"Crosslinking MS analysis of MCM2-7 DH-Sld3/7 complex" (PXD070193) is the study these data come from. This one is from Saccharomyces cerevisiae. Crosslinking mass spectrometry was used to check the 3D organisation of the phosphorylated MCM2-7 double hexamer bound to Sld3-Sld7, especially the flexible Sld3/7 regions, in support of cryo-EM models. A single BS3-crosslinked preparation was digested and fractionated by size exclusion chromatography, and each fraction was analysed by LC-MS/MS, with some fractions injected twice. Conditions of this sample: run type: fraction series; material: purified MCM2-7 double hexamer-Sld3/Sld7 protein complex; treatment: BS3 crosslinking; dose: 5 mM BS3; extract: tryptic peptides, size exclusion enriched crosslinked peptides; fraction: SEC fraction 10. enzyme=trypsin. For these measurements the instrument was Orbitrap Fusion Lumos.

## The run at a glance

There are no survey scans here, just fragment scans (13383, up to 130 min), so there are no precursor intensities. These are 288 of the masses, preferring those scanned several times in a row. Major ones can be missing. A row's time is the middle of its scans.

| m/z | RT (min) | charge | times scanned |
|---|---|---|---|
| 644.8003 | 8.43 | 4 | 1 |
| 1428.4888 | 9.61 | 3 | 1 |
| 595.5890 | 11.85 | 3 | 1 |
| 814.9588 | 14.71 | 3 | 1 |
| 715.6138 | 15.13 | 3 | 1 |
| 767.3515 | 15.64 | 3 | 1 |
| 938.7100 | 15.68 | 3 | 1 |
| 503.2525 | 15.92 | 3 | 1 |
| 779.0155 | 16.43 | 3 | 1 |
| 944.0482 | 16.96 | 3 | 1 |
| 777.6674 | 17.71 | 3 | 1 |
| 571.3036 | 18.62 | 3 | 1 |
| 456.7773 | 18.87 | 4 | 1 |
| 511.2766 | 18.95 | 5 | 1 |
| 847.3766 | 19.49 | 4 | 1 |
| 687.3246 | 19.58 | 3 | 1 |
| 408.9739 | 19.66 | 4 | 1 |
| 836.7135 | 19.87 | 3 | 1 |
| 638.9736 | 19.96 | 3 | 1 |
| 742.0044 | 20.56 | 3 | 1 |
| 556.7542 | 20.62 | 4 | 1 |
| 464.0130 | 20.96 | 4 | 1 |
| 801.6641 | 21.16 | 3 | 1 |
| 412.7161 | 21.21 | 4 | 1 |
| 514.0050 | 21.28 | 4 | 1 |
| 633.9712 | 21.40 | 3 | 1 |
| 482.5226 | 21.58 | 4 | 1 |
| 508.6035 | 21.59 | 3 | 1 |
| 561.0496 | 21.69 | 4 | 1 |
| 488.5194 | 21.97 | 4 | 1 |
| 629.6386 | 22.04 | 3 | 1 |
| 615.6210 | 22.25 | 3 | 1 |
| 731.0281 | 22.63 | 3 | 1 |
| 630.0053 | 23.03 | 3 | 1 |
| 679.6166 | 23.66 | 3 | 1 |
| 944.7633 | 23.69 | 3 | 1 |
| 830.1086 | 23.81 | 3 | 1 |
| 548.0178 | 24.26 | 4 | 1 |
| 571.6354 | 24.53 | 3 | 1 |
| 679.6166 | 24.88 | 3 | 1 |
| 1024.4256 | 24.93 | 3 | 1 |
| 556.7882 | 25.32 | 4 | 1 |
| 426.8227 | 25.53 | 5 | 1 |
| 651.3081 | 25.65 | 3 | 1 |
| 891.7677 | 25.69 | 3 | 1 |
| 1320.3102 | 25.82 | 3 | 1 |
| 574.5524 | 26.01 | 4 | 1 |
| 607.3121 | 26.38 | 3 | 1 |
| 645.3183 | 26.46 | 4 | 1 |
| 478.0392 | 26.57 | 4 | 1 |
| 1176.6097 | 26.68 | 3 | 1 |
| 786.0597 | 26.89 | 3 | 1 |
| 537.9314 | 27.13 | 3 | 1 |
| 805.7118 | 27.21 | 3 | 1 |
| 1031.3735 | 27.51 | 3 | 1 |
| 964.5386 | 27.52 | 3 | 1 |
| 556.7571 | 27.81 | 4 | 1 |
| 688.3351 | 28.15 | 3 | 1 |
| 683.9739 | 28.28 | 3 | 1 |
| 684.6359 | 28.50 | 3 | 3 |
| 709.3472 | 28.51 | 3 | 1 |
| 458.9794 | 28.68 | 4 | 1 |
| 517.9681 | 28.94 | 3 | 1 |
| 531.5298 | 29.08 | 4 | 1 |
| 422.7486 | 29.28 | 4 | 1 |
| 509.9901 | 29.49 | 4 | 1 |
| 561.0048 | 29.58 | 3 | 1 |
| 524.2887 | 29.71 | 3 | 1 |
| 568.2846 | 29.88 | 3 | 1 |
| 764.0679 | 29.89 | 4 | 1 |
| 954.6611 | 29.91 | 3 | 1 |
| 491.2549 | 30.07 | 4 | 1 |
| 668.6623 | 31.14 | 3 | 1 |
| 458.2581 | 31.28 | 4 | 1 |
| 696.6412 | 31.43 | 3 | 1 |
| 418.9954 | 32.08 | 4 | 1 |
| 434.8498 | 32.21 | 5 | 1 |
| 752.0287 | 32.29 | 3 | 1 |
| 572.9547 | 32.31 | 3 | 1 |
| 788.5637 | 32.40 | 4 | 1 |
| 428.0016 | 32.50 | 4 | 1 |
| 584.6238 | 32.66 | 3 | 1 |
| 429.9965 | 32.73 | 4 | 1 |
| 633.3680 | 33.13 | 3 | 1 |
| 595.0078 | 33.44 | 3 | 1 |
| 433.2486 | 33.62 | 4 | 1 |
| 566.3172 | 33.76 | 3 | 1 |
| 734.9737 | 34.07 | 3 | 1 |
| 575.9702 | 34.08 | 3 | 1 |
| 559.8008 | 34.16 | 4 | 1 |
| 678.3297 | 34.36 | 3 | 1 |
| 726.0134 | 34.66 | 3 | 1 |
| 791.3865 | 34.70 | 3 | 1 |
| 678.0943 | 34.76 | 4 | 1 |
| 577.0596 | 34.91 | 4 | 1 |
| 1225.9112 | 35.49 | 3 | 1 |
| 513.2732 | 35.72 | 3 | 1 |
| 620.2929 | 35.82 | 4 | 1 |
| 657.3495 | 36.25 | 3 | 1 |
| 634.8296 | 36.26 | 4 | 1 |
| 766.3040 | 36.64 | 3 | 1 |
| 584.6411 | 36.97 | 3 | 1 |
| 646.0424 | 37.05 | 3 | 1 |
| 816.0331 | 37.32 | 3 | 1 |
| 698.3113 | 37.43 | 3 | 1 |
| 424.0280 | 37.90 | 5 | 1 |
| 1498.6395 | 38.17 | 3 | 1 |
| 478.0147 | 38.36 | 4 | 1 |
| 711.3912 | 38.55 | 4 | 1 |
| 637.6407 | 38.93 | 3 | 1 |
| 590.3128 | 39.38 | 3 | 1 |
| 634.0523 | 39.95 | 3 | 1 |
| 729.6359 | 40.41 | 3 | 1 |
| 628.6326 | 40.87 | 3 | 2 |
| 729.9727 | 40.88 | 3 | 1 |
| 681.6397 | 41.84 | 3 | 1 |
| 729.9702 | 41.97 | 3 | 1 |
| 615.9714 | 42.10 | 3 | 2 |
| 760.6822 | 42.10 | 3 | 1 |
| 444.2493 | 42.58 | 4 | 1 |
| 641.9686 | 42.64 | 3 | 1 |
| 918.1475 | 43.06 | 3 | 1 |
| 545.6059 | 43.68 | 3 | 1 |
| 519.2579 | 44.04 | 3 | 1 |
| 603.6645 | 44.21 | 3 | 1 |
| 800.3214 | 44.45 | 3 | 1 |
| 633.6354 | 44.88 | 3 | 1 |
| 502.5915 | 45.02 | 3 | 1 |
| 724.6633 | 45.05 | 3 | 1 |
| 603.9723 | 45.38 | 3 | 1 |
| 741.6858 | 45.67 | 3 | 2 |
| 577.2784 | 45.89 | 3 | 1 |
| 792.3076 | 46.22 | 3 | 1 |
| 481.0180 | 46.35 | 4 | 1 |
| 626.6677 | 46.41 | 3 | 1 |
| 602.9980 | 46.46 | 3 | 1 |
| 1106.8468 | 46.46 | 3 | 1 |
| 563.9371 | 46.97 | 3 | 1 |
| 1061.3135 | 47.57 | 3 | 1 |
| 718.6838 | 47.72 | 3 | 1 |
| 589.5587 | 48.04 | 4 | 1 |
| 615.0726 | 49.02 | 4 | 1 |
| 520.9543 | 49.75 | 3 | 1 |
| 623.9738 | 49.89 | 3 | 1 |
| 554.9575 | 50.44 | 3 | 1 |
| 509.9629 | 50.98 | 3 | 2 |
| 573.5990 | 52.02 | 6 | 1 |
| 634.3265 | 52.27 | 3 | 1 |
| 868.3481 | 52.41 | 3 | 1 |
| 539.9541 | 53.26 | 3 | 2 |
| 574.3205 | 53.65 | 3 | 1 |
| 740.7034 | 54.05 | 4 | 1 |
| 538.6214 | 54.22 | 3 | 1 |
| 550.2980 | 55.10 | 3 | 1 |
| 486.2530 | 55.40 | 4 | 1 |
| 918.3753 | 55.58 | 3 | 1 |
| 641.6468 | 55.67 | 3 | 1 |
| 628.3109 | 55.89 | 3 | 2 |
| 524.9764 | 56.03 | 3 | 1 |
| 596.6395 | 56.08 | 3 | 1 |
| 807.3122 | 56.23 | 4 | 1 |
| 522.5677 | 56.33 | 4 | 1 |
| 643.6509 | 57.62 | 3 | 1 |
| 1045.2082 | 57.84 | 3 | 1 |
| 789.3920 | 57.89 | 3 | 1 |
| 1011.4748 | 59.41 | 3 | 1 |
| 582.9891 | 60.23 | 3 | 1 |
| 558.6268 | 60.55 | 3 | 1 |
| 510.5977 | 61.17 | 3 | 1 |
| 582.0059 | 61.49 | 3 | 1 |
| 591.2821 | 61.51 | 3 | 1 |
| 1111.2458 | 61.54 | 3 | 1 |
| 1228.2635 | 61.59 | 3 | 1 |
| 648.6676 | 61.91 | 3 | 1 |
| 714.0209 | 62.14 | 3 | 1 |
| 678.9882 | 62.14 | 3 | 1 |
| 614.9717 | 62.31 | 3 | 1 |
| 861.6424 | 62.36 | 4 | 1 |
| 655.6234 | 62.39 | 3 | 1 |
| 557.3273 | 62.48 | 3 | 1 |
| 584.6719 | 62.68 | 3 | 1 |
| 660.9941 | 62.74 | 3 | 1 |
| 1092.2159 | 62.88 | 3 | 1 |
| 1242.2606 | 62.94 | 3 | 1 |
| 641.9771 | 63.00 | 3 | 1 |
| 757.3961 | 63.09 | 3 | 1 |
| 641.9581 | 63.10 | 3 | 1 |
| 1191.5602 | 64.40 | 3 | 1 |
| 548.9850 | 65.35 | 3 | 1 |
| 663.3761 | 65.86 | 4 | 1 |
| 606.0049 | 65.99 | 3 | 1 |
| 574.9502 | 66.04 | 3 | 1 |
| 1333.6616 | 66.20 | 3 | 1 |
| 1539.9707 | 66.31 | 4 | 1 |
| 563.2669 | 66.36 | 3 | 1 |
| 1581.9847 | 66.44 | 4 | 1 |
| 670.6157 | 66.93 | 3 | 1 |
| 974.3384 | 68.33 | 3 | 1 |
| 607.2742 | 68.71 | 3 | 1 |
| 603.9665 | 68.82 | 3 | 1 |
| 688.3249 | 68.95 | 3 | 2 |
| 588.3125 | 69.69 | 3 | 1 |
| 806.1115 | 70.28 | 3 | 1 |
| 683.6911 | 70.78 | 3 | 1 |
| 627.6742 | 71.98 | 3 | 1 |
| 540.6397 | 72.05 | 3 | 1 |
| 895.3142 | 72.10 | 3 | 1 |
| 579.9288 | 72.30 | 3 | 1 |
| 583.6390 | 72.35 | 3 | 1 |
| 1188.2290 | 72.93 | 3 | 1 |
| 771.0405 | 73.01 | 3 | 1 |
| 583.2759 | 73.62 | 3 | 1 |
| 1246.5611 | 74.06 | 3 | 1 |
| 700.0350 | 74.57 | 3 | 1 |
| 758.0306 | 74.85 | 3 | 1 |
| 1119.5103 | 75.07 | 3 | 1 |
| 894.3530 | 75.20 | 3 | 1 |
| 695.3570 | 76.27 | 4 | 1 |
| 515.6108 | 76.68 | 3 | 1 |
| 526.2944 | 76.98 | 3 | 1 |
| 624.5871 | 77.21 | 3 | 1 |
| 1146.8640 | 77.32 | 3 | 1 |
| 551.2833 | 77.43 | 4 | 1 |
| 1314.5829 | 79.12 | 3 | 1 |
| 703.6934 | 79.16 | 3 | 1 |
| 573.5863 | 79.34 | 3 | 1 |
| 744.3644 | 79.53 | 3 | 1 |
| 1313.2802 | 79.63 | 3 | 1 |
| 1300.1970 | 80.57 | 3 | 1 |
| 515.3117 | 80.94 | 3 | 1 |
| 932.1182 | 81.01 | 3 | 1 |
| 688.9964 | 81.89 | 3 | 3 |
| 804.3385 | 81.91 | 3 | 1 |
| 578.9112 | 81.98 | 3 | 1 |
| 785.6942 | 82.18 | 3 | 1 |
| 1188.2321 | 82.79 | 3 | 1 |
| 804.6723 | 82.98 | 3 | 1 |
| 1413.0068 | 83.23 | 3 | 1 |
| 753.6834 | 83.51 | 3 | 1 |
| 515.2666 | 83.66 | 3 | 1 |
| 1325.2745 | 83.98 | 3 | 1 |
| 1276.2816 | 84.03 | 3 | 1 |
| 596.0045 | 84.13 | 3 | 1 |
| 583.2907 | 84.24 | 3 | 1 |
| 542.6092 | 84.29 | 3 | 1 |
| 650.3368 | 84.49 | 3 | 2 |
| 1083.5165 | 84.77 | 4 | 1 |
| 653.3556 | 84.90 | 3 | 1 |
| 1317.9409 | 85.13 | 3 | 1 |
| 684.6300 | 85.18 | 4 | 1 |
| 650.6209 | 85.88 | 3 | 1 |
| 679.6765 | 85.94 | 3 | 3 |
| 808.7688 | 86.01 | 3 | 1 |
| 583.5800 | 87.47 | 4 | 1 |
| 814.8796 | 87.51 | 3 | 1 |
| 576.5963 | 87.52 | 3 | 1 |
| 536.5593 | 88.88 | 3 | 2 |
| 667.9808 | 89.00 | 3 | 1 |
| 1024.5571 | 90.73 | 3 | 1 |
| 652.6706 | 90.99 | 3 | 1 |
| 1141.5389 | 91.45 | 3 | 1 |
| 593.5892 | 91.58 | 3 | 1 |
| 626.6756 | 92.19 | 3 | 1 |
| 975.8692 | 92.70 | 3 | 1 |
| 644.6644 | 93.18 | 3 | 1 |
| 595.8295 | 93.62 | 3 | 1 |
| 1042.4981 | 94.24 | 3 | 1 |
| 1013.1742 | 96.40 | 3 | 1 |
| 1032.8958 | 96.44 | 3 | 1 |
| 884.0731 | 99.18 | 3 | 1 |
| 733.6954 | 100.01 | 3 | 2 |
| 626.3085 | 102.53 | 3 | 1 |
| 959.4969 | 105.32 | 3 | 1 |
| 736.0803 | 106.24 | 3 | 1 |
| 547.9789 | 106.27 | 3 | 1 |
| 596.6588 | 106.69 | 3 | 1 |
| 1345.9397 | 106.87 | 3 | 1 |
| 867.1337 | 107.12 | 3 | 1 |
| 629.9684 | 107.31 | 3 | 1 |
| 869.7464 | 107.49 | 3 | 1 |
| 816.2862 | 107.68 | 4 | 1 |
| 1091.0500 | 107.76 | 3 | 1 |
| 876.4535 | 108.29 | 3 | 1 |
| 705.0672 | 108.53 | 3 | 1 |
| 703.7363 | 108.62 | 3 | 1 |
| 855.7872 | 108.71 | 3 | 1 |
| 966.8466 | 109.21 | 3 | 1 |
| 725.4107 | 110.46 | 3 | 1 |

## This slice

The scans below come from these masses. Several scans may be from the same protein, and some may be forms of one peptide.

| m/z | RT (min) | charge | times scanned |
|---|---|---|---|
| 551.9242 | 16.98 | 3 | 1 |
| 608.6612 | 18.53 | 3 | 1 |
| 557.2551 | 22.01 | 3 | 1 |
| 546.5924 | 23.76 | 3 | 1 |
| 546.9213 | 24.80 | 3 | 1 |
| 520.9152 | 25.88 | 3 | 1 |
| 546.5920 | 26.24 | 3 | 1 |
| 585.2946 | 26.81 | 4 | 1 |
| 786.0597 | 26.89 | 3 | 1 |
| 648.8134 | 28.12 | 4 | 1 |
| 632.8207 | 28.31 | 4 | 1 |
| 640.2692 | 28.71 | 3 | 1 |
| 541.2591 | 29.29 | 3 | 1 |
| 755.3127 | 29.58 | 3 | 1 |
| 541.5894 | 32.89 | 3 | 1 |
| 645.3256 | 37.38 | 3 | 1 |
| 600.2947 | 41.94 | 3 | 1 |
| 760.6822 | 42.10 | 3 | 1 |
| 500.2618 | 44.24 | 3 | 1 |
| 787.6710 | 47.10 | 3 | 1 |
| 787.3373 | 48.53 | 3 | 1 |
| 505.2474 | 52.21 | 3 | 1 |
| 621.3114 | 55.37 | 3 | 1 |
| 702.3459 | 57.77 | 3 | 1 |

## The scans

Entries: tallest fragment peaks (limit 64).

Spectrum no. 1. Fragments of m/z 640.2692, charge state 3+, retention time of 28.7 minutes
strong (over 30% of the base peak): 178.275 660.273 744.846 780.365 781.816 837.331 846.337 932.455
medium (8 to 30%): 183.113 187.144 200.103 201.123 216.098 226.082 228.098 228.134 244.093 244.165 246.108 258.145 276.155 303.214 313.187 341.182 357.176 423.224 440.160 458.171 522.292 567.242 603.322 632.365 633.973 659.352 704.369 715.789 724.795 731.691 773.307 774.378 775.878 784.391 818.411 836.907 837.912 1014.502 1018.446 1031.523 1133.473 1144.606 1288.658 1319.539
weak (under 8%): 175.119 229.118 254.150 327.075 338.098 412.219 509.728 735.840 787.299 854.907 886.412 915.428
Peak identities: {"276.16": "y2 +EK", "423.22": "y3 +F", "522.29": "y4 +V", "659.35": "y5 +H", "774.38": "y6 +D", "1018.45": "y8 +DE", "509.73": "y8^2+", "1133.47": "y9 +D", "567.24": "y9^2+", "1319.54": "y11 +GE", "660.27": "y11^2+", "724.80": "y12^2+ +E", "781.82": "y13^2+ +N", "846.34": "y14^2+ +E", "228.13": "b3 +AGV", "357.18": "b4 +E", "258.15": "y2-H2O", "715.79": "y12-H2O^2+", "773.31": "y13-NH3^2+", "837.33": "y14-H2O^2+"}
Top candidate: AGVENEGEDDEDHVFEK (prob. 99%)

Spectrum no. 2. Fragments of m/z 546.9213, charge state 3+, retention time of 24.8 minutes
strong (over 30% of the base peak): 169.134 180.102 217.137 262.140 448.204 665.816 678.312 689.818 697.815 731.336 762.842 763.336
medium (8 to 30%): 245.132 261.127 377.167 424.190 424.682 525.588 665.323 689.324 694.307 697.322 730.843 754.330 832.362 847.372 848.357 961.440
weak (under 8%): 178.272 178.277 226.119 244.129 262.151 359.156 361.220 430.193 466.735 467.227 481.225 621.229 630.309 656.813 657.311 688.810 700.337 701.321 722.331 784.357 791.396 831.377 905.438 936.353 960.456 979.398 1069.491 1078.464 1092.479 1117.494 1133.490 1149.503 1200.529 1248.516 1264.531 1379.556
Peak identities: {"262.14": "y2 +DK", "377.17": "y3 +D", "448.20": "y4 +A", "678.31": "y6 +MV", "791.40": "y7 +L", "905.44": "y8 +N", "689.82": "y12^2+", "763.34": "y13^2+ +M[+15.9949]", "261.13": "b2 +IM[+15.9949]", "848.36": "b7", "424.68": "b7^2+", "961.44": "b8 +L", "481.23": "b8^2+", "1092.48": "b9 +M", "244.13": "y2-H2O", "359.16": "y3-H2O", "430.19": "y4-H2O", "731.34": "y13-CH4SO^2+", "754.33": "y13-H2O^2+", "784.36": "b7-CH4SO", "525.59": "prec-CH4SO^3+", "217.14": "int. LM-CO", "245.13": "int. LM"}
Top candidate: IM[+15.9949]SDRN[+0.9840]NLMVADDK (prob. 80%) or IM[+15.9949]SDRNN[+0.9840]LMVADDK (prob. 10%)

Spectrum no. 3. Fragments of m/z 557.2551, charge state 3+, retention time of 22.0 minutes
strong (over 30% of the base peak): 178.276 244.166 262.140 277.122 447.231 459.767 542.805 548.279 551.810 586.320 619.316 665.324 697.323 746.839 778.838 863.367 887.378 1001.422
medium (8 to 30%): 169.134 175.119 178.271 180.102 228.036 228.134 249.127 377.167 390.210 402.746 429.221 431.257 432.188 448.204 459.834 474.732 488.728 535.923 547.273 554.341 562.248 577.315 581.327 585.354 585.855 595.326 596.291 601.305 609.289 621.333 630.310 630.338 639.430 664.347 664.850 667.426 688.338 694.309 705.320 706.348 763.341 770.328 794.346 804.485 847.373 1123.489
Peak identities: {"262.14": "y2 +DK", "377.17": "y3 +D", "448.20": "y4 +A", "547.27": "y5 +V", "694.31": "y6 +M[+15.9949]", "596.29": "y10^2+", "697.32": "y12^2+ +SD", "778.84": "y13^2+ +M[+31.9898]", "277.12": "b2 +IM[+31.9898]", "863.37": "b7", "432.19": "b7^2+", "488.73": "b8^2+ +L", "1123.49": "b9 +M[+15.9949]", "562.25": "b9^2+", "630.31": "y6-CH4SO", "665.32": "y12-CH4SO^2+", "746.84": "y13-CH4SO^2+", "770.33": "y13-NH3^2+", "249.13": "a2", "535.92": "prec-CH4SO^3+"}
Top candidate: IM[+31.9898]SDRNNLM[+15.9949]VADDK (prob. 90%)

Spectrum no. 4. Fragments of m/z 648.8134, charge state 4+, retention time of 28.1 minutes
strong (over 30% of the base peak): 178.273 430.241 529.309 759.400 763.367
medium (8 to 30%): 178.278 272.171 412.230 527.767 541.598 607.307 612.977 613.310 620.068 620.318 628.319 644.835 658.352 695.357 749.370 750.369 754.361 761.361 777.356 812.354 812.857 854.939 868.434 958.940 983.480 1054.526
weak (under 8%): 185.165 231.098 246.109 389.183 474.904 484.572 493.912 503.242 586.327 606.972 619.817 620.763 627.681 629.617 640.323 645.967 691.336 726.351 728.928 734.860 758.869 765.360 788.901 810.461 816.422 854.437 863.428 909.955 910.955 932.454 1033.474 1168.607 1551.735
Peak identities: {"272.17": "y2 +PR", "430.24": "y4 +GT", "529.31": "y5 +V", "658.35": "y6 +E", "759.40": "y7 +T", "628.32": "b10^2+", "812.35": "b14^2+", "412.23": "y4-H2O", "620.32": "y13-H3PO4^2+", "749.37": "y15-H3PO4^2+", "691.34": "b12-H3PO4^2+", "734.86": "b13-H3PO4^2+", "763.37": "b14-H3PO4^2+", "868.43": "b16-H3PO4^2+", "958.94": "b17-H2O^2+", "983.48": "b18-H3PO4^2+", "231.10": "int. TE", "812.86": "b14^2+ M+1"}
Top candidate: RREHLHAPEEGS[+79.9663]SGPLTEVGTPR (prob. 80%) or RREHLHAPEEGSS[+79.9663]GPLTEVGTPR (prob. 10%)

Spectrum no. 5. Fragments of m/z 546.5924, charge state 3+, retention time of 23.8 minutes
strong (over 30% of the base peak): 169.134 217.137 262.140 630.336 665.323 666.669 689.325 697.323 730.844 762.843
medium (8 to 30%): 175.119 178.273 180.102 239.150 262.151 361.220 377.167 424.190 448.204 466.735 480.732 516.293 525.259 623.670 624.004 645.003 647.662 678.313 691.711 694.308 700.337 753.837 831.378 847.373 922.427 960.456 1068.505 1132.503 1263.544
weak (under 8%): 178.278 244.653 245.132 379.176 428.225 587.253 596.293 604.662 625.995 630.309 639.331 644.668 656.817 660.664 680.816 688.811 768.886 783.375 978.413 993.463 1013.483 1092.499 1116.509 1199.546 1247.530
Compared with scan 3, this peptide measures about 31.99 Da lighter. Shared peaks include that scan's y2, y3 and y4. Shifted by that mass, divided by the ion's charge: scan 3's y13^2+ to 762.84.
Peak identities: {"262.14": "y2 +DK", "377.17": "y3 +D", "448.20": "y4 +A", "678.31": "y6 +MV", "689.33": "y12^2+", "762.84": "y13^2+ +M[+15.9949]", "847.37": "b7", "424.19": "b7^2+", "960.46": "b8 +L", "480.73": "b8^2+", "680.82": "y12-NH3^2+", "730.84": "y13-CH4SO^2+", "753.84": "y13-H2O^2+", "783.38": "b7-CH4SO", "525.26": "prec-CH4SO^3+"}
Top candidate: IM[+15.9949]SDRNNLMVADDK (prob. 75%) or IMSDRNNLM[+15.9949]VADDK (prob. 25%)

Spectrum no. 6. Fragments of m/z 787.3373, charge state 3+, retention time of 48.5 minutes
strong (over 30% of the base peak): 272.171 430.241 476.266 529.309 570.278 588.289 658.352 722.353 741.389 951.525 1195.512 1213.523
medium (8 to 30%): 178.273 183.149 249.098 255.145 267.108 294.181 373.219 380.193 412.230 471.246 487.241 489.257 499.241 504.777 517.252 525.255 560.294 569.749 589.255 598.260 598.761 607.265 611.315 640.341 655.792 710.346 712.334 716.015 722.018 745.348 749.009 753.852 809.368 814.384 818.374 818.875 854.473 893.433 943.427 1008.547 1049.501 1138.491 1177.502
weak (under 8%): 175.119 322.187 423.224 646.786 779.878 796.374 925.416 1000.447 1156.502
Peak identities: {"175.12": "y1 +R", "272.17": "y2 +P", "373.22": "y3 +T", "430.24": "y4 +G", "529.31": "y5 +V", "658.35": "y6 +E", "1049.50": "y9 +PLT[+79.9663]", "525.26": "y9^2+", "267.11": "b2 +EH", "380.19": "b3 +L", "517.25": "b4 +H", "588.29": "b5 +A", "814.38": "b7 +PE", "943.43": "b8 +E", "1000.45": "b9 +G", "255.15": "y2-NH3", "412.23": "y4-H2O", "640.34": "y6-H2O", "741.39": "y7-H3PO4", "854.47": "y8-H3PO4", "951.53": "y9-H3PO4", "476.27": "y9-H3PO4^2+", "1008.55": "y10-H3PO4", "504.78": "y10-H3PO4^2+", "249.10": "b2-H2O", "499.24": "b4-H2O", "570.28": "b5-H2O", "796.37": "b7-H2O", "925.42": "b8-H2O", "1156.50": "b11-H3PO4", "1213.52": "b12-H3PO4", "607.27": "b12-H3PO4^2+", "655.79": "b13-H3PO4^2+", "712.33": "b14-H3PO4^2+", "489.26": "a4", "560.29": "a5", "322.19": "int. LHA"}
Top candidate: EHLHAPEEGSS[+79.9663]GPLT[+79.9663]EVGTPR (prob. 50%) or EHLHAPEEGS[+79.9663]SGPLT[+79.9663]EVGTPR (prob. 50%)

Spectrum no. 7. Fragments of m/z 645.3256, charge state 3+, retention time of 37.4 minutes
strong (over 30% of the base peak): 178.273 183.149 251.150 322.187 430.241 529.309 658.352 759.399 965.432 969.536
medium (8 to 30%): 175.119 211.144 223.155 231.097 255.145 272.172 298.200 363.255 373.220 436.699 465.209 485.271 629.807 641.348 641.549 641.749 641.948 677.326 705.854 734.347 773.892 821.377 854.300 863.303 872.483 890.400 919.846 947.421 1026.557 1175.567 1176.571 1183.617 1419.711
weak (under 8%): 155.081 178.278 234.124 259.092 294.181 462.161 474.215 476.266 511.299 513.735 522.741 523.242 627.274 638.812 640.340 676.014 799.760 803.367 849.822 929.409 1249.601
Peak identities: {"175.12": "y1 +R", "272.17": "y2 +P", "373.22": "y3 +T", "430.24": "y4 +G", "529.31": "y5 +V", "658.35": "y6 +E", "759.40": "y7 +T", "872.48": "y8 +L", "969.54": "y9 +P", "485.27": "y9^2+", "1026.56": "y10 +G", "251.15": "b2 +LH", "322.19": "b3 +A", "677.33": "b6 +PEE", "734.35": "b7 +G", "821.38": "b8 +S", "965.43": "b10 +SG", "1175.57": "b12 +PL", "638.81": "b13^2+ +T", "255.15": "y2-NH3", "511.30": "y5-H2O", "640.34": "y6-H2O", "476.27": "y9-H2O^2+", "803.37": "b8-H2O", "890.40": "b9-H2O", "947.42": "b10-H2O", "474.22": "b10-H2O^2+", "522.74": "b11-H2O^2+", "629.81": "b13-H2O^2+", "223.16": "a2", "155.08": "int. GP", "183.15": "int. PL-CO", "211.14": "int. PL", "231.10": "int. TE", "259.09": "int. EE", "523.24": "b11-H2O^2+ M+1", "1176.57": "b12 M+1"}
Top candidate: LHAPEEGSSGPLTEVGTPR (prob. 99%)

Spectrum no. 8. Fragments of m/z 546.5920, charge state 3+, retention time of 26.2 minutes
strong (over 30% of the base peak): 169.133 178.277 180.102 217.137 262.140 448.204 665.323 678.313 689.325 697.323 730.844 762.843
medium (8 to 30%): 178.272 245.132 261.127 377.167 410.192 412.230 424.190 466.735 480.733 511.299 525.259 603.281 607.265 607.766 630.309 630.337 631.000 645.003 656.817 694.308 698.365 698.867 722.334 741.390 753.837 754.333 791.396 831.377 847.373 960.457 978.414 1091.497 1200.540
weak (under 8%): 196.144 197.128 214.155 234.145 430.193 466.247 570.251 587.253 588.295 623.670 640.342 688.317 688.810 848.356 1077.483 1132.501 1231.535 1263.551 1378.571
Against scan 3, the neutral mass is about 31.99 Da lighter. Recurring here: scan 3's y2, y3 and y4. Moved by the same mass, divided by the ion's charge: scan 3's b9 to 1091.50, y13^2+ to 762.84.
Peak identities: {"262.14": "y2 +DK", "377.17": "y3 +D", "448.20": "y4 +A", "678.31": "y6 +MV", "791.40": "y7 +L", "588.30": "y10^2+ +RNN", "689.33": "y12^2+ +SD", "762.84": "y13^2+ +M[+15.9949]", "261.13": "b2 +IM[+15.9949]", "847.37": "b7", "424.19": "b7^2+", "960.46": "b8 +L", "480.73": "b8^2+", "1091.50": "b9 +M", "430.19": "y4-H2O", "730.84": "y13-CH4SO^2+", "753.84": "y13-H2O^2+", "754.33": "y13-NH3^2+", "197.13": "b2-CH4SO", "525.26": "prec-CH4SO^3+"}
Top candidate: IM[+15.9949]SDRNNLMVADDK (prob. 99%)

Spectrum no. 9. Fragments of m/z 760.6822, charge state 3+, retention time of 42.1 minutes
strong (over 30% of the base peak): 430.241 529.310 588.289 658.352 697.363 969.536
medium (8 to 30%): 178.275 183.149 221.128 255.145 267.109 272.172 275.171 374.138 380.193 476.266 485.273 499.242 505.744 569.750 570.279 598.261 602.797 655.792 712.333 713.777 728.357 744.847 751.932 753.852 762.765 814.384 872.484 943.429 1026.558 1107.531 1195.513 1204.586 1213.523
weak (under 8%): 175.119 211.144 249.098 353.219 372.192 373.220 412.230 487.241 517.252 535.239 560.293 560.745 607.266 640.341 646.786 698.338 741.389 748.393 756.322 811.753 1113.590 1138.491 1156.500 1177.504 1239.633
Compared with scan 7, the neutral mass is about 346.07 Da heavier. Recurring here: scan 7's y3, y4, y5, y6, y8, y9, y9^2+ and y10.
Peak identities: {"175.12": "y1 +R", "272.17": "y2 +P", "373.22": "y3 +T", "430.24": "y4 +G", "529.31": "y5 +V", "658.35": "y6 +E", "872.48": "y8 +LT", "969.54": "y9 +P", "485.27": "y9^2+", "1026.56": "y10 +G", "1113.59": "y11 +S", "267.11": "b2 +EH", "380.19": "b3 +L", "517.25": "b4 +H", "588.29": "b5 +A", "814.38": "b7 +PE", "943.43": "b8 +E", "255.15": "y2-NH3", "412.23": "y4-H2O", "640.34": "y6-H2O", "741.39": "y7-H2O", "476.27": "y9-H2O^2+", "1239.63": "y13-H3PO4", "249.10": "b2-H2O", "499.24": "b4-H2O", "570.28": "b5-H2O", "535.24": "b10-H3PO4^2+", "1156.50": "b11-H3PO4", "1213.52": "b12-H3PO4", "607.27": "b12-H3PO4^2+", "655.79": "b13-H3PO4^2+", "712.33": "b14-H3PO4^2+", "560.29": "a5", "183.15": "int. PL-CO", "211.14": "int. PL"}
Top candidate: EHLHAPEEGS[+79.9663]SGPLTEVGTPR (prob. 95%)

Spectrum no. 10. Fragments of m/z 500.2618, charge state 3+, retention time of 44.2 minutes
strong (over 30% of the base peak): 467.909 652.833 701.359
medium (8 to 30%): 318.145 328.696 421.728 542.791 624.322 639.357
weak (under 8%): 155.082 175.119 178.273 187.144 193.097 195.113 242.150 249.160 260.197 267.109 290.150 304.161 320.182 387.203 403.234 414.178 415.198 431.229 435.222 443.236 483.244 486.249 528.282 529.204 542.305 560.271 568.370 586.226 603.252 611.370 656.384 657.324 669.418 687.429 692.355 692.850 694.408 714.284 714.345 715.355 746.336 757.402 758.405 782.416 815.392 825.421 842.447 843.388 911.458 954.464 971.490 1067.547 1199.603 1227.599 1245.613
Peak identities: {"175.12": "y1 +R", "304.16": "y2 +E", "656.38": "y5 +PVR", "328.70": "y5^2+", "842.45": "y7 +GE", "421.73": "y7^2+", "971.49": "y8 +E", "486.25": "y8^2+", "542.79": "y9^2+ +L", "624.32": "y10^2+ +Y", "652.83": "y11^2+ +G", "701.36": "y12^2+ +P", "467.91": "y12^3+", "195.11": "b2 +PP", "415.20": "b4 +GY", "528.28": "b5 +L", "657.32": "b6 +E", "714.35": "b7 +G", "843.39": "b8 +E", "443.24": "y3-NH3", "542.31": "y4-NH3", "639.36": "y5-NH3", "320.18": "y5-NH3^2+", "825.42": "y7-NH3", "954.46": "y8-NH3", "1067.55": "y9-NH3", "692.36": "y12-H2O^2+", "692.85": "y12-NH3^2+", "387.20": "a4", "815.39": "a8", "155.08": "int. PG", "318.15": "int. PGY", "431.23": "int. PGYL", "560.27": "int. PGYLE"}
Top candidate: PPGYLEGEPVRER (prob. 99%)

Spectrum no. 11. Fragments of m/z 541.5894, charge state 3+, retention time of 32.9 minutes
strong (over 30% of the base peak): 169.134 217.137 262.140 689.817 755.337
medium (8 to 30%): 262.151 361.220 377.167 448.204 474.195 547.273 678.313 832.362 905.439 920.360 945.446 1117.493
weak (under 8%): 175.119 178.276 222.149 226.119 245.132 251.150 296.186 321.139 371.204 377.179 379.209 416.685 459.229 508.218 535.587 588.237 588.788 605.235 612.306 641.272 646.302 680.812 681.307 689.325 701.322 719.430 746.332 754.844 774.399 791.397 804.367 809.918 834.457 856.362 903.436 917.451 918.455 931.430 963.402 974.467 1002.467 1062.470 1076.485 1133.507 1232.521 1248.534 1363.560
Compared with scan 8, the neutral mass is about 15.01 Da lighter. The peaks in common include that scan's y2, y3, y4, y6 and y7. Shifted by that mass, divided by the ion's charge: that scan's b7 to 832.36, b7^2+ to 416.69, b8 to 945.45, b9 to 1076.49, y13^2+ to 755.34.
Peak identities: {"262.14": "y2 +DK", "377.17": "y3 +D", "448.20": "y4 +A", "547.27": "y5 +V", "678.31": "y6 +M", "791.40": "y7 +L", "905.44": "y8 +N", "588.79": "y10^2+ +RN[+0.9840]", "646.30": "y11^2+ +D", "689.82": "y12^2+ +S", "755.34": "y13^2+ +M", "245.13": "b2 +IM", "832.36": "b7", "416.69": "b7^2+", "945.45": "b8 +L", "1076.49": "b9 +M", "681.31": "b12^2+ +VAD", "680.81": "y12-H2O^2+", "746.33": "y13-H2O^2+", "217.14": "a2", "804.37": "a7", "917.45": "a8", "535.59": "prec-H2O^3+", "474.20": "int. SDRN[+0.9840]"}
Top candidate: IMSDRN[+0.9840]NLMVADDK (prob. 85%) or IMSDRNN[+0.9840]LMVADDK (prob. 15%)

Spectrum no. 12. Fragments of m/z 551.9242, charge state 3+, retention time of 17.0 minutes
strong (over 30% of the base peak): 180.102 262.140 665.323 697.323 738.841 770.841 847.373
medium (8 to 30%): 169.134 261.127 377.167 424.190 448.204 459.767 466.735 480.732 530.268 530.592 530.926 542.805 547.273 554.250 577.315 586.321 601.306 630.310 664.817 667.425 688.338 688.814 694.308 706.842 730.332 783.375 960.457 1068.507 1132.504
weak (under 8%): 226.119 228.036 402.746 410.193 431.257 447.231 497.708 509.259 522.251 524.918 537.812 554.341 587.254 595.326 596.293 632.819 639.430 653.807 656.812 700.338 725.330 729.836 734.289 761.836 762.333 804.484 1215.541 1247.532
Against scan 8, the neutral mass is about 16.00 Da heavier. Recurring here: scan 8's b2, b7, b7^2+, b8, b8^2+, y2, y3 and y4. Shifted by that mass, divided by the ion's charge: scan 8's y6 to 694.31, y10^2+ to 596.29, y12^2+ to 697.32, y13^2+ to 770.84.
Peak identities: {"262.14": "y2 +DK", "377.17": "y3 +D", "448.20": "y4 +A", "547.27": "y5 +V", "694.31": "y6 +M[+15.9949]", "596.29": "y10^2+", "653.81": "y11^2+ +D", "697.32": "y12^2+ +S", "770.84": "y13^2+ +M[+15.9949]", "261.13": "b2 +IM[+15.9949]", "847.37": "b7", "424.19": "b7^2+", "960.46": "b8 +L", "480.73": "b8^2+", "554.25": "b9^2+ +M[+15.9949]", "630.31": "y6-CH4SO", "665.32": "y12-CH4SO^2+", "688.81": "y12-NH3^2+", "738.84": "y13-CH4SO^2+", "761.84": "y13-H2O^2+", "762.33": "y13-NH3^2+", "783.38": "b7-CH4SO", "530.59": "prec-CH4SO^3+", "530.93": "prec-CH4SO^3+ M+1"}
Top candidate: IM[+15.9949]SDRNNLM[+15.9949]VADDK (prob. 99%)

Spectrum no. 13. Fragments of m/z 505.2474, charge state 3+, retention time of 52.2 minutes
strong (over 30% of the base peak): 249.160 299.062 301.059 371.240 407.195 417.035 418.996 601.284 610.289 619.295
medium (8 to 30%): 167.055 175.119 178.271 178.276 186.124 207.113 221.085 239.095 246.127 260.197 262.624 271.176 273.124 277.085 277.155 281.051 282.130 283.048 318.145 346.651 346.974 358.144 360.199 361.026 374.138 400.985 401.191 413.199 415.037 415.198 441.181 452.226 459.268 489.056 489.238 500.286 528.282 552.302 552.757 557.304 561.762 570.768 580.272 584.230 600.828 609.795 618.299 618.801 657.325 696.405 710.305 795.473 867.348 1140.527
Peak identities: {"175.12": "y1 +R", "371.24": "y3 +PV", "186.12": "y3^2+", "262.62": "y4^2+ +E[+23.9581]", "710.31": "y6 +EG", "1140.53": "y10", "570.77": "y10^2+", "619.30": "y11^2+ +P", "413.20": "y11^3+", "277.16": "b2 +YL", "528.28": "b5 +PPG", "282.13": "y5-H2O^2+", "346.65": "y6-H2O^2+", "561.76": "y10-H2O^2+", "610.29": "y11-H2O^2+", "249.16": "a2", "500.29": "a5", "318.15": "int. PGY", "415.20": "int. PPGY", "657.33": "int. PPGYLE"}
Top candidate: YLPPGYLEGEPVR and an aluminium ion in place of three protons (+23.958 Da), position not fixed by the fragments (prob. 90%)

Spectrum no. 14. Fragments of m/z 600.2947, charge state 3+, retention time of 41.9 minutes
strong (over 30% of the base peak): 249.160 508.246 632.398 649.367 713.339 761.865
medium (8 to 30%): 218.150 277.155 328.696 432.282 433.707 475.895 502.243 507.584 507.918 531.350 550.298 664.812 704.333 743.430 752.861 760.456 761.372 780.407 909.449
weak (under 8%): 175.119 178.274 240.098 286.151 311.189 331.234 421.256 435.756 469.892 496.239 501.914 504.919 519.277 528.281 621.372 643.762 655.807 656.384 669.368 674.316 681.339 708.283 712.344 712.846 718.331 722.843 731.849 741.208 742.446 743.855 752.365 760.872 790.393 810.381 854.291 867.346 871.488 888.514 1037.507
Against scan 13, the neutral mass is about 285.14 Da heavier. Recurring here: that scan's b2, b5 and y1. Moved by the same mass, divided by the ion's charge: scan 13's y3 to 656.38 (y5 here), y3^2+ to 328.70 (y5^2+ here), y10^2+ to 713.34 (y12^2+ here), y11^2+ to 761.87 (y13^2+ here), y11^3+ to 508.25 (y13^3+ here).
Peak identities: {"175.12": "y1 +R", "656.38": "y5", "328.70": "y5^2+", "433.71": "y7^2+ +GE[+23.9581]", "664.81": "y11^2+", "713.34": "y12^2+ +P", "475.90": "y12^3+", "761.87": "y13^2+ +P", "508.25": "y13^3+", "277.16": "b2 +YL", "528.28": "b5 +PPG", "286.15": "y2-H2O", "655.81": "y11-H2O^2+", "704.33": "y12-H2O^2+", "752.86": "y13-H2O^2+", "249.16": "a2"}
Top candidate: YLPPGYLEGEPVRER with an aluminium ion in place of three protons (+23.958 Da); the site is not settled (prob. 90%)

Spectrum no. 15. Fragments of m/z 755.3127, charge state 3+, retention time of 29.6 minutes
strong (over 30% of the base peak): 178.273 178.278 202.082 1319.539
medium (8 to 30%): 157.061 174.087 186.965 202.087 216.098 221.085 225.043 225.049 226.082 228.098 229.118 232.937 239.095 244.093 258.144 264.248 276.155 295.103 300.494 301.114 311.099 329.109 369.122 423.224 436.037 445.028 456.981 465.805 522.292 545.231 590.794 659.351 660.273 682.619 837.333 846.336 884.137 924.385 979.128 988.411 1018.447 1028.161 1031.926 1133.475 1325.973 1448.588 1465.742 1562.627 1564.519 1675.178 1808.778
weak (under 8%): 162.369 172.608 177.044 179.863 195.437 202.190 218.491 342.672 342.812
Compared with scan 1, the neutral mass is about 345.13 Da heavier. The peaks in common include scan 1's y3, y4, y5, y8, y9, y11, y11^2+ and y14^2+.
Peak identities: {"276.16": "y2 +EK", "423.22": "y3 +F", "522.29": "y4 +V", "659.35": "y5 +H", "1018.45": "y8 +DED", "1133.48": "y9 +D", "1319.54": "y11 +GE", "660.27": "y11^2+", "1448.59": "y12 +E", "1562.63": "y13 +N", "846.34": "y14^2+ +E", "924.39": "y16^2+ +GV", "988.41": "y18^2+ +GA", "1031.93": "y19^2+ +S", "202.08": "b2 +SN", "258.14": "y2-H2O", "837.33": "y14-H2O^2+", "329.11": "b4-NH3", "174.09": "a2", "216.10": "int. SGA", "301.11": "int. NEG"}
Top candidate: SNSGAGVENEGEDDEDHVFEK (prob. 99%)

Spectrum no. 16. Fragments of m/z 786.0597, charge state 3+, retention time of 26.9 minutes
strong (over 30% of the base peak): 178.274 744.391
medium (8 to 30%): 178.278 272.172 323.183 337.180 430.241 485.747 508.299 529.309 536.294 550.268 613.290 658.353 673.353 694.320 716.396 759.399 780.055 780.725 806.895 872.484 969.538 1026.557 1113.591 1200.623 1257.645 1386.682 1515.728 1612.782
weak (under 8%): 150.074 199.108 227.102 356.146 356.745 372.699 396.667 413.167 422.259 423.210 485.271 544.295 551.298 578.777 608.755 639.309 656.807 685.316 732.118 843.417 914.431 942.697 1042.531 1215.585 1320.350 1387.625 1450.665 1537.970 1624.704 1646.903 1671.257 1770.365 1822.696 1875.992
Relative to scan 7, the neutral mass is about 422.20 Da heavier. Recurring here: scan 7's y4, y5, y6, y7, y8, y9, y9^2+ and y10. Moved by the same mass: scan 7's b2 to 673.35 (b5 here), b3 to 744.39 (b6 here), b10 to 1387.63 (b13 here).
Peak identities: {"272.17": "y2 +PR", "430.24": "y4 +GT", "529.31": "y5 +V", "658.35": "y6 +E", "759.40": "y7 +T", "872.48": "y8 +L", "969.54": "y9 +P", "485.27": "y9^2+", "1026.56": "y10 +G", "1113.59": "y11 +S", "1200.62": "y12 +S", "1257.65": "y13 +G", "1386.68": "y14 +E", "1515.73": "y15 +E", "1612.78": "y16 +P", "806.90": "y16^2+", "423.21": "b3 +REH", "536.29": "b4 +L", "673.35": "b5 +H", "337.18": "b5^2+", "744.39": "b6 +A", "372.70": "b6^2+", "485.75": "b8^2+ +PE", "550.27": "b9^2+ +E", "578.78": "b10^2+ +G", "1387.63": "b13 +SSG", "694.32": "b13^2+", "914.43": "b17^2+", "613.29": "b11-H2O^2+", "656.81": "b12-H2O^2+", "685.32": "b13-H2O^2+", "508.30": "a4", "716.40": "a6", "780.06": "prec-H2O^3+", "199.11": "int. TP", "227.10": "int. PE", "356.15": "int. PEE", "413.17": "int. PEEG"}
Top candidate: REHLHAPEEGSSGPLTEVGTPR (prob. 99%)

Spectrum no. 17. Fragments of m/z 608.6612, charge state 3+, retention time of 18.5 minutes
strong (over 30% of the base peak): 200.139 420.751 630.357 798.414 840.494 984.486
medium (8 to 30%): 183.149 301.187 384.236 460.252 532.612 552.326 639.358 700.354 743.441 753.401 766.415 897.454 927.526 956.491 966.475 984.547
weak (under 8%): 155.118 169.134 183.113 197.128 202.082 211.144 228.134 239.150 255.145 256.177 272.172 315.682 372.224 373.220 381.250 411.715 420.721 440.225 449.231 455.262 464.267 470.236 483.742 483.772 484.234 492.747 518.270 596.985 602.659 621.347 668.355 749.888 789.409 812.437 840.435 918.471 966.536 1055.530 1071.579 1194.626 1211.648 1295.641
Peak identities: {"272.17": "y2 +PR", "373.22": "y3 +T", "460.25": "y4 +S", "630.36": "y5 +K[+42.0106]", "315.68": "y5^2+", "743.44": "y6 +I", "372.22": "y6^2+", "840.49": "y7 +P", "420.75": "y7^2+", "927.53": "y8 +S", "464.27": "y8^2+", "984.55": "y9 +G", "1071.58": "y10 +S", "256.18": "b2 +VR", "384.24": "b3 +Q", "552.33": "b5 +PA", "639.36": "b6 +S", "753.40": "b7 +N", "840.44": "b8 +S", "420.72": "b8^2+", "897.45": "b9 +G", "449.23": "b9^2+", "984.49": "b10 +S", "492.75": "b10^2+", "1194.63": "b12 +PI", "255.15": "y2-NH3", "455.26": "y8-H2O^2+", "966.54": "y9-H2O", "483.77": "y9-H2O^2+", "239.15": "b2-NH3", "621.35": "b6-H2O", "411.72": "b8-H2O^2+", "440.23": "b9-H2O^2+", "966.48": "b10-H2O", "483.74": "b10-H2O^2+", "484.23": "b10-NH3^2+", "812.44": "a8", "956.49": "a10", "602.66": "prec-H2O^3+", "183.15": "int. PI-CO", "202.08": "int. SN", "211.14": "int. PI", "381.25": "int. PIK[+42.0106]"}
Top candidate: VRQPASNSGSPIK[+42.0106]STPR (prob. 90%)

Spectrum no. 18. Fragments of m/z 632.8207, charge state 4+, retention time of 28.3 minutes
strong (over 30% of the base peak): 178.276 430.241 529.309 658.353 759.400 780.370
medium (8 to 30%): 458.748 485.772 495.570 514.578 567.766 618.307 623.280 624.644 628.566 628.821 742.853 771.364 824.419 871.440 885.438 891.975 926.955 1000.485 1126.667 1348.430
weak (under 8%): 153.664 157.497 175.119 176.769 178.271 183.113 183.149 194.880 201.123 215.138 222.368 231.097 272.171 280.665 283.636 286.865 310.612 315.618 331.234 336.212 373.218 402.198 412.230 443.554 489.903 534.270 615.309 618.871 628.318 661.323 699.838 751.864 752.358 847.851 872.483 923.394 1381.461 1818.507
Peak identities: {"175.12": "y1 +R", "272.17": "y2 +P", "373.22": "y3 +T", "430.24": "y4 +G", "529.31": "y5 +V", "658.35": "y6 +E", "759.40": "y7 +T", "872.48": "y8 +L", "458.75": "b7^2+", "443.55": "b11^3+", "751.86": "b13^2+ +SS", "780.37": "b14^2+ +G", "885.44": "b16^2+ +PL", "1000.49": "b18^2+ +TE", "412.23": "y4-H2O", "742.85": "b13-H2O^2+", "771.36": "b14-H2O^2+", "926.96": "b17-H2O^2+", "628.32": "prec-H2O^4+", "628.57": "prec-NH3^4+", "215.14": "int. LT", "231.10": "int. TE", "628.82": "prec-NH3^4+ M+1"}
Top candidate: RREH[+15.9949]LHAPEEGSSGPLTEVGTPR (prob. 35%) or RREHLH[+15.9949]APEEGSSGPLTEVGTPR (prob. 35%)

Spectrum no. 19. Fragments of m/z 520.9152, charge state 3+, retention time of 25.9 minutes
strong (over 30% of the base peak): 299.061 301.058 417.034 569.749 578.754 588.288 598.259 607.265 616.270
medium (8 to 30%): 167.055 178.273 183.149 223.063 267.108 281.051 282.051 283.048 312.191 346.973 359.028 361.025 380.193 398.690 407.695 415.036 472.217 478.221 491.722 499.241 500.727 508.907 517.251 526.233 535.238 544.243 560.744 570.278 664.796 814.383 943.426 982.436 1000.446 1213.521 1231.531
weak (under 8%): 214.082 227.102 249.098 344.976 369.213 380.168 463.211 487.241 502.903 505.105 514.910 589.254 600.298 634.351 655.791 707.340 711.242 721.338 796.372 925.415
Against scan 9, this peptide measures about 719.30 Da lighter. Shared peaks include that scan's b2, b3, b4, b5, b7 and b8.
Peak identities: {"267.11": "b2 +EH", "380.19": "b3 +L", "517.25": "b4 +H", "588.29": "b5 +A", "814.38": "b7 +PE", "407.70": "b7^2+", "943.43": "b8 +E", "472.22": "b8^2+", "1000.45": "b9 +G", "500.73": "b9^2+", "544.24": "b10^2+ +S", "1231.53": "b12 +SG", "616.27": "b12^2+", "664.80": "b13^2+ +P", "721.34": "b14^2+ +L", "312.19": "y3-H2O", "369.21": "y4-H2O", "600.30": "y7-H2O", "707.34": "y14-H2O^2+", "249.10": "b2-H2O", "499.24": "b4-H2O", "570.28": "b5-H2O", "796.37": "b7-H2O", "398.69": "b7-H2O^2+", "925.42": "b8-H2O", "463.21": "b8-H2O^2+", "982.44": "b9-H2O", "491.72": "b9-H2O^2+", "535.24": "b10-H2O^2+", "578.75": "b11-H2O^2+", "1213.52": "b12-H2O", "607.27": "b12-H2O^2+", "655.79": "b13-H2O^2+", "514.91": "prec-H2O^3+", "227.10": "int. PE"}
Top candidate: EHLHAPEEGSSGPLT (prob. 99%)

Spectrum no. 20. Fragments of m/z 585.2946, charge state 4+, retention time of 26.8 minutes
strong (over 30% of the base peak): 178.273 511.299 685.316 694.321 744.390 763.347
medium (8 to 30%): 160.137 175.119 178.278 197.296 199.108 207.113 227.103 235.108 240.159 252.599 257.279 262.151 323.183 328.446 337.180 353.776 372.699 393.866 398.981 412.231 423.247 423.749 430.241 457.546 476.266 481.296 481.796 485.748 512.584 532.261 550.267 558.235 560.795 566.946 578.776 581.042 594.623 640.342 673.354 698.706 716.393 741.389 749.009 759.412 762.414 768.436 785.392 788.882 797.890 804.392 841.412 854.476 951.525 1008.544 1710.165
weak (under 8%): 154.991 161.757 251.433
Compared with scan 16, this peptide measures about 18.01 Da lighter. The peaks in common include that scan's b5, b5^2+, b6, b6^2+, b8^2+, b9^2+, b10^2+ and b13^2+. Moved by the same mass: scan 16's y4 to 412.23, y5 to 511.30, y6 to 640.34, y7 to 741.39, y8 to 854.48.
Peak identities: {"175.12": "y1 +R", "412.23": "y4 +GT[-18.0106]P", "511.30": "y5 +V", "640.34": "y6 +E", "741.39": "y7 +T", "854.48": "y8 +L", "951.53": "y9 +P", "476.27": "y9^2+", "1008.54": "y10 +G", "797.89": "y16^2+", "673.35": "b5", "337.18": "b5^2+", "744.39": "b6 +A", "372.70": "b6^2+", "485.75": "b8^2+ +PE", "550.27": "b9^2+ +E", "578.78": "b10^2+ +G", "694.32": "b13^2+ +SSG", "566.95": "b16^3+ +PLT", "788.88": "y16-H2O^2+", "685.32": "b13-H2O^2+", "716.39": "a6", "581.04": "prec-NH3^4+", "199.11": "int. PE-CO", "227.10": "int. PE"}
Top candidate: REHLHAPEEGSSGPLTEVGT[-18.0106]PR (prob. 75%)

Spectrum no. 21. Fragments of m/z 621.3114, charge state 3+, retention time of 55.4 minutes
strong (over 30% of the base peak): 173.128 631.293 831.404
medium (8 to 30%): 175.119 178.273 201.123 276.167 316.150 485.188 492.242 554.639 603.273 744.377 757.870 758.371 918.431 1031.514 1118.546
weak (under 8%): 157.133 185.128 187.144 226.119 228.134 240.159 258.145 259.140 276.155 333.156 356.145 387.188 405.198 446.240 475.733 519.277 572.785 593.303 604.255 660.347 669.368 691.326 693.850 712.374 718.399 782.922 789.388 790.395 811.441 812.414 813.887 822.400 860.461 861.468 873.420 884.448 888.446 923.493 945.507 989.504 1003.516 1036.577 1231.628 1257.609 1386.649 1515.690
Peak identities: {"276.16": "y2 +EK", "405.20": "y3 +E", "631.29": "y5 +PE", "316.15": "y5^2+", "744.38": "y6 +L", "873.42": "y7 +E", "757.87": "y12^2+", "831.40": "y13^2+ +F", "201.12": "b2 +SL", "860.46": "b7", "989.50": "b8 +E", "1118.55": "b9 +E", "1231.63": "b10 +L", "258.15": "y2-H2O", "387.19": "y3-H2O", "822.40": "y13-H2O^2+", "173.13": "a2", "228.13": "int. IN", "356.15": "int. PEE", "485.19": "int. PEEE", "758.37": "y12^2+ M+1", "861.47": "b7 M+1"}
Top candidate: SLFERINEELPEEEK (prob. 99%)

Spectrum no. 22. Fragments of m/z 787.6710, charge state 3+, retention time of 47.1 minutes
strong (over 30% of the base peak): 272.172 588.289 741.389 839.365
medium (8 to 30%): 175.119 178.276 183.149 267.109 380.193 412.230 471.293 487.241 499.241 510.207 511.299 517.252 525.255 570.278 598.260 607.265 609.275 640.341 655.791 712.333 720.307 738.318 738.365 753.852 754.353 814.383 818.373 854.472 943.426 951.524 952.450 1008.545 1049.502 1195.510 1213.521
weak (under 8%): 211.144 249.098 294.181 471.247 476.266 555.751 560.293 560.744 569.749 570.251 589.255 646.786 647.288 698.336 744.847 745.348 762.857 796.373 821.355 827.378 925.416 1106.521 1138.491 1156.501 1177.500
Peak identities: {"175.12": "y1 +R", "272.17": "y2 +P", "510.21": "y4 +GT[+79.9663]", "609.28": "y5 +V", "738.32": "y6 +E", "839.37": "y7 +T", "952.45": "y8 +L", "1049.50": "y9 +P", "525.26": "y9^2+", "1106.52": "y10 +G", "267.11": "b2 +EH", "380.19": "b3 +L", "517.25": "b4 +H", "588.29": "b5 +A", "814.38": "b7 +PE", "943.43": "b8 +E", "412.23": "y4-H3PO4", "511.30": "y5-H3PO4", "640.34": "y6-H3PO4", "720.31": "y6-H2O", "741.39": "y7-H3PO4", "821.36": "y7-H2O", "854.47": "y8-H3PO4", "951.52": "y9-H3PO4", "476.27": "y9-H3PO4^2+", "1008.55": "y10-H3PO4", "249.10": "b2-H2O", "499.24": "b4-H2O", "570.28": "b5-H2O", "796.37": "b7-H2O", "925.42": "b8-H2O", "1156.50": "b11-H3PO4", "1213.52": "b12-H3PO4", "607.27": "b12-H3PO4^2+", "655.79": "b13-H3PO4^2+", "712.33": "b14-H3PO4^2+", "762.86": "b15-H3PO4^2+", "827.38": "b16-H3PO4^2+", "560.29": "a5", "183.15": "int. PL-CO", "211.14": "int. PL"}
Top candidate: EHLHAPEEGSS[+79.9663]GPLTEVGT[+79.9663]PR selected as M+1 (prob. 55%) or EHLHAPEEGS[+79.9663]SGPLTEVGT[+79.9663]PR selected as M+1 (prob. 45%)

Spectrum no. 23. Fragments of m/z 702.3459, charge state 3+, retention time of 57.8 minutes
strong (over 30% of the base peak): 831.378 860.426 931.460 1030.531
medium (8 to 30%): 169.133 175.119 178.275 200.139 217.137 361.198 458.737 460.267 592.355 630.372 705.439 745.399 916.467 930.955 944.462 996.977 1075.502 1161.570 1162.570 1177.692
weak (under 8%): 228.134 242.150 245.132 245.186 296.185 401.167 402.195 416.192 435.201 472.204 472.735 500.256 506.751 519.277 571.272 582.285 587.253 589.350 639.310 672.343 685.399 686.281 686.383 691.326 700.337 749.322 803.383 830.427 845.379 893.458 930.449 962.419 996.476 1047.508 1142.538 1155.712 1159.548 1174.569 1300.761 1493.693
Relative to scan 11, this peptide measures about 482.27 Da heavier. Recurring here: that scan's b2. Moved by the same mass, divided by the ion's charge: that scan's y12^2+ to 930.96 (y15^2+ here), y13^2+ to 996.48 (y16^2+ here).
Peak identities: {"175.12": "y1 +R", "361.20": "y2 +W", "460.27": "y3 +V", "630.37": "y4 +K[+42.0106]", "745.40": "y5 +D", "860.43": "y6 +D", "931.46": "y7 +A", "1030.53": "y8 +V", "1161.57": "y9 +M", "930.96": "y15^2+", "996.48": "y16^2+ +M", "245.13": "b2 +IM", "831.38": "b7", "416.19": "b7^2+", "944.46": "b8 +L", "472.74": "b8^2+", "1075.50": "b9 +M", "1174.57": "b10 +V", "217.14": "a2", "803.38": "a7", "916.47": "a8", "1047.51": "a9", "200.14": "int. NL-CO", "228.13": "int. NL", "401.17": "int. DDK[+42.0106]", "472.20": "int. ADDK[+42.0106]", "996.98": "y16^2+ M+1", "1162.57": "y9 M+1"}
Top candidate: IMSDRNNLMVADDK[+42.0106]VWR (prob. 90%)

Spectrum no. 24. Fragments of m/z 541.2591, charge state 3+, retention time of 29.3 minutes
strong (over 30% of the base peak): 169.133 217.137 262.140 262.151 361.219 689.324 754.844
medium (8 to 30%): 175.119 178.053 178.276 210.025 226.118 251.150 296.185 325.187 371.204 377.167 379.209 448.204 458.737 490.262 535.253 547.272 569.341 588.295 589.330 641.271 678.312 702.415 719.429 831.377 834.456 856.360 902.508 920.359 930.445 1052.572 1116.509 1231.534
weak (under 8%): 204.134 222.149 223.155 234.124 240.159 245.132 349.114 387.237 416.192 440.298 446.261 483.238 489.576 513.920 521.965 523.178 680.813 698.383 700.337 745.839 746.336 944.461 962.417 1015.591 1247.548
Against scan 11, this peptide measures about 0.99 Da lighter. The peaks in common include scan 11's b2, y2, y3, y4, y5 and y6. Moved by the same mass, divided by the ion's charge: scan 11's b7 to 831.38, b7^2+ to 416.19, b8 to 944.46, y10^2+ to 588.30, y12^2+ to 689.32.
Peak identities: {"262.14": "y2 +DK", "377.17": "y3 +D", "448.20": "y4 +A", "547.27": "y5 +V", "678.31": "y6 +M", "588.30": "y10^2+", "689.32": "y12^2+ +SD", "754.84": "y13^2+ +M", "245.13": "b2 +IM", "831.38": "b7", "416.19": "b7^2+", "944.46": "b8 +L", "745.84": "y13-H2O^2+", "746.34": "y13-NH3^2+", "217.14": "a2", "535.25": "prec-H2O^3+"}
Top candidate: IMSDRNNLMVADDK (prob. 99%)

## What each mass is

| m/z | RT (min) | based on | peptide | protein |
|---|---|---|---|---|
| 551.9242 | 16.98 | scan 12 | IM[+15.9949]SDRNNLM[+15.9949]VADDK | MCM3 |
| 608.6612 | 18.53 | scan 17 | VRQPASNSGSPIK[+42.0106]STPR | MCM3 |
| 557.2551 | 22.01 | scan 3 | IM[+31.9898]SDRNNLM[+15.9949]VADDK | MCM3 |
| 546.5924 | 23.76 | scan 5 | IM[+15.9949]SDRNNLMVADDK (site uncertain) | MCM3 |
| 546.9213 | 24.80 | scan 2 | IM[+15.9949]SDRN[+0.9840]NLMVADDK (site uncertain) | MCM3 |
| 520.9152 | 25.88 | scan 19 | EHLHAPEEGSSGPLT | MCM3 |
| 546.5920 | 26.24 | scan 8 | IM[+15.9949]SDRNNLMVADDK | MCM3 |
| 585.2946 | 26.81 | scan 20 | REHLHAPEEGSSGPLTEVGT[-18.0106]PR (uncertain) | MCM3, if the peptide is right |
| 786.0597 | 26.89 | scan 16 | REHLHAPEEGSSGPLTEVGTPR | MCM3 |
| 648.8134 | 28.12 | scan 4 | RREHLHAPEEGS[+79.9663]SGPLTEVGTPR (site uncertain) | MCM3 |
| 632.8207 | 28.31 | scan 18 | RREH[+15.9949]LHAPEEGSSGPLTEVGTPR (only a guess) | MCM3, if the peptide is right |
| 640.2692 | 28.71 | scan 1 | AGVENEGEDDEDHVFEK | MCM3 |
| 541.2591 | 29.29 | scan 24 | IMSDRNNLMVADDK | MCM3 |
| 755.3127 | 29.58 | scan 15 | SNSGAGVENEGEDDEDHVFEK | MCM3 |
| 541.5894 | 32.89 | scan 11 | IMSDRN[+0.9840]NLMVADDK (site uncertain) | MCM3 |
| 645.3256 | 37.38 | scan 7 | LHAPEEGSSGPLTEVGTPR | MCM3 |
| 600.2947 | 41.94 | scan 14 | YLPPGYLEGEPVRER + an aluminium ion in place of three protons (+23.958 Da) (site open) | MCM3 |
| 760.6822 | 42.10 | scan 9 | EHLHAPEEGS[+79.9663]SGPLTEVGTPR | MCM3 |
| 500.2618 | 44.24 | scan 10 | PPGYLEGEPVRER | MCM3 |
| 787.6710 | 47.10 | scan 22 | EHLHAPEEGSS[+79.9663]GPLTEVGT[+79.9663]PR selected as M+1 (site uncertain) | MCM3 |
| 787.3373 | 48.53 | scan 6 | EHLHAPEEGSS[+79.9663]GPLT[+79.9663]EVGTPR (site uncertain) | MCM3 |
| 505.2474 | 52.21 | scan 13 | YLPPGYLEGEPVR with an aluminium ion in place of three protons (+23.958 Da); the site is not settled | MCM3 |
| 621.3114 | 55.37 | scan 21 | SLFERINEELPEEEK | MCM3 |
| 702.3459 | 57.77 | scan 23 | IMSDRNNLMVADDK[+42.0106]VWR | MCM3 |

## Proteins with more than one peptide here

- Scans 1, 2, 3, 4, 5, 6, 7, 8, 9, 10, 11, 12, 13, 14, 15, 16, 17, 19, 21, 22, 23 and 24: 14 peptides of DNA replication licensing factor MCM3 (MCM3, P24279). These scans cover residues 571-585, 604-624, 772-788, 848-870, 928-942 and 954-970 of its 971 residues. Scans 18 and 20 may belong here too.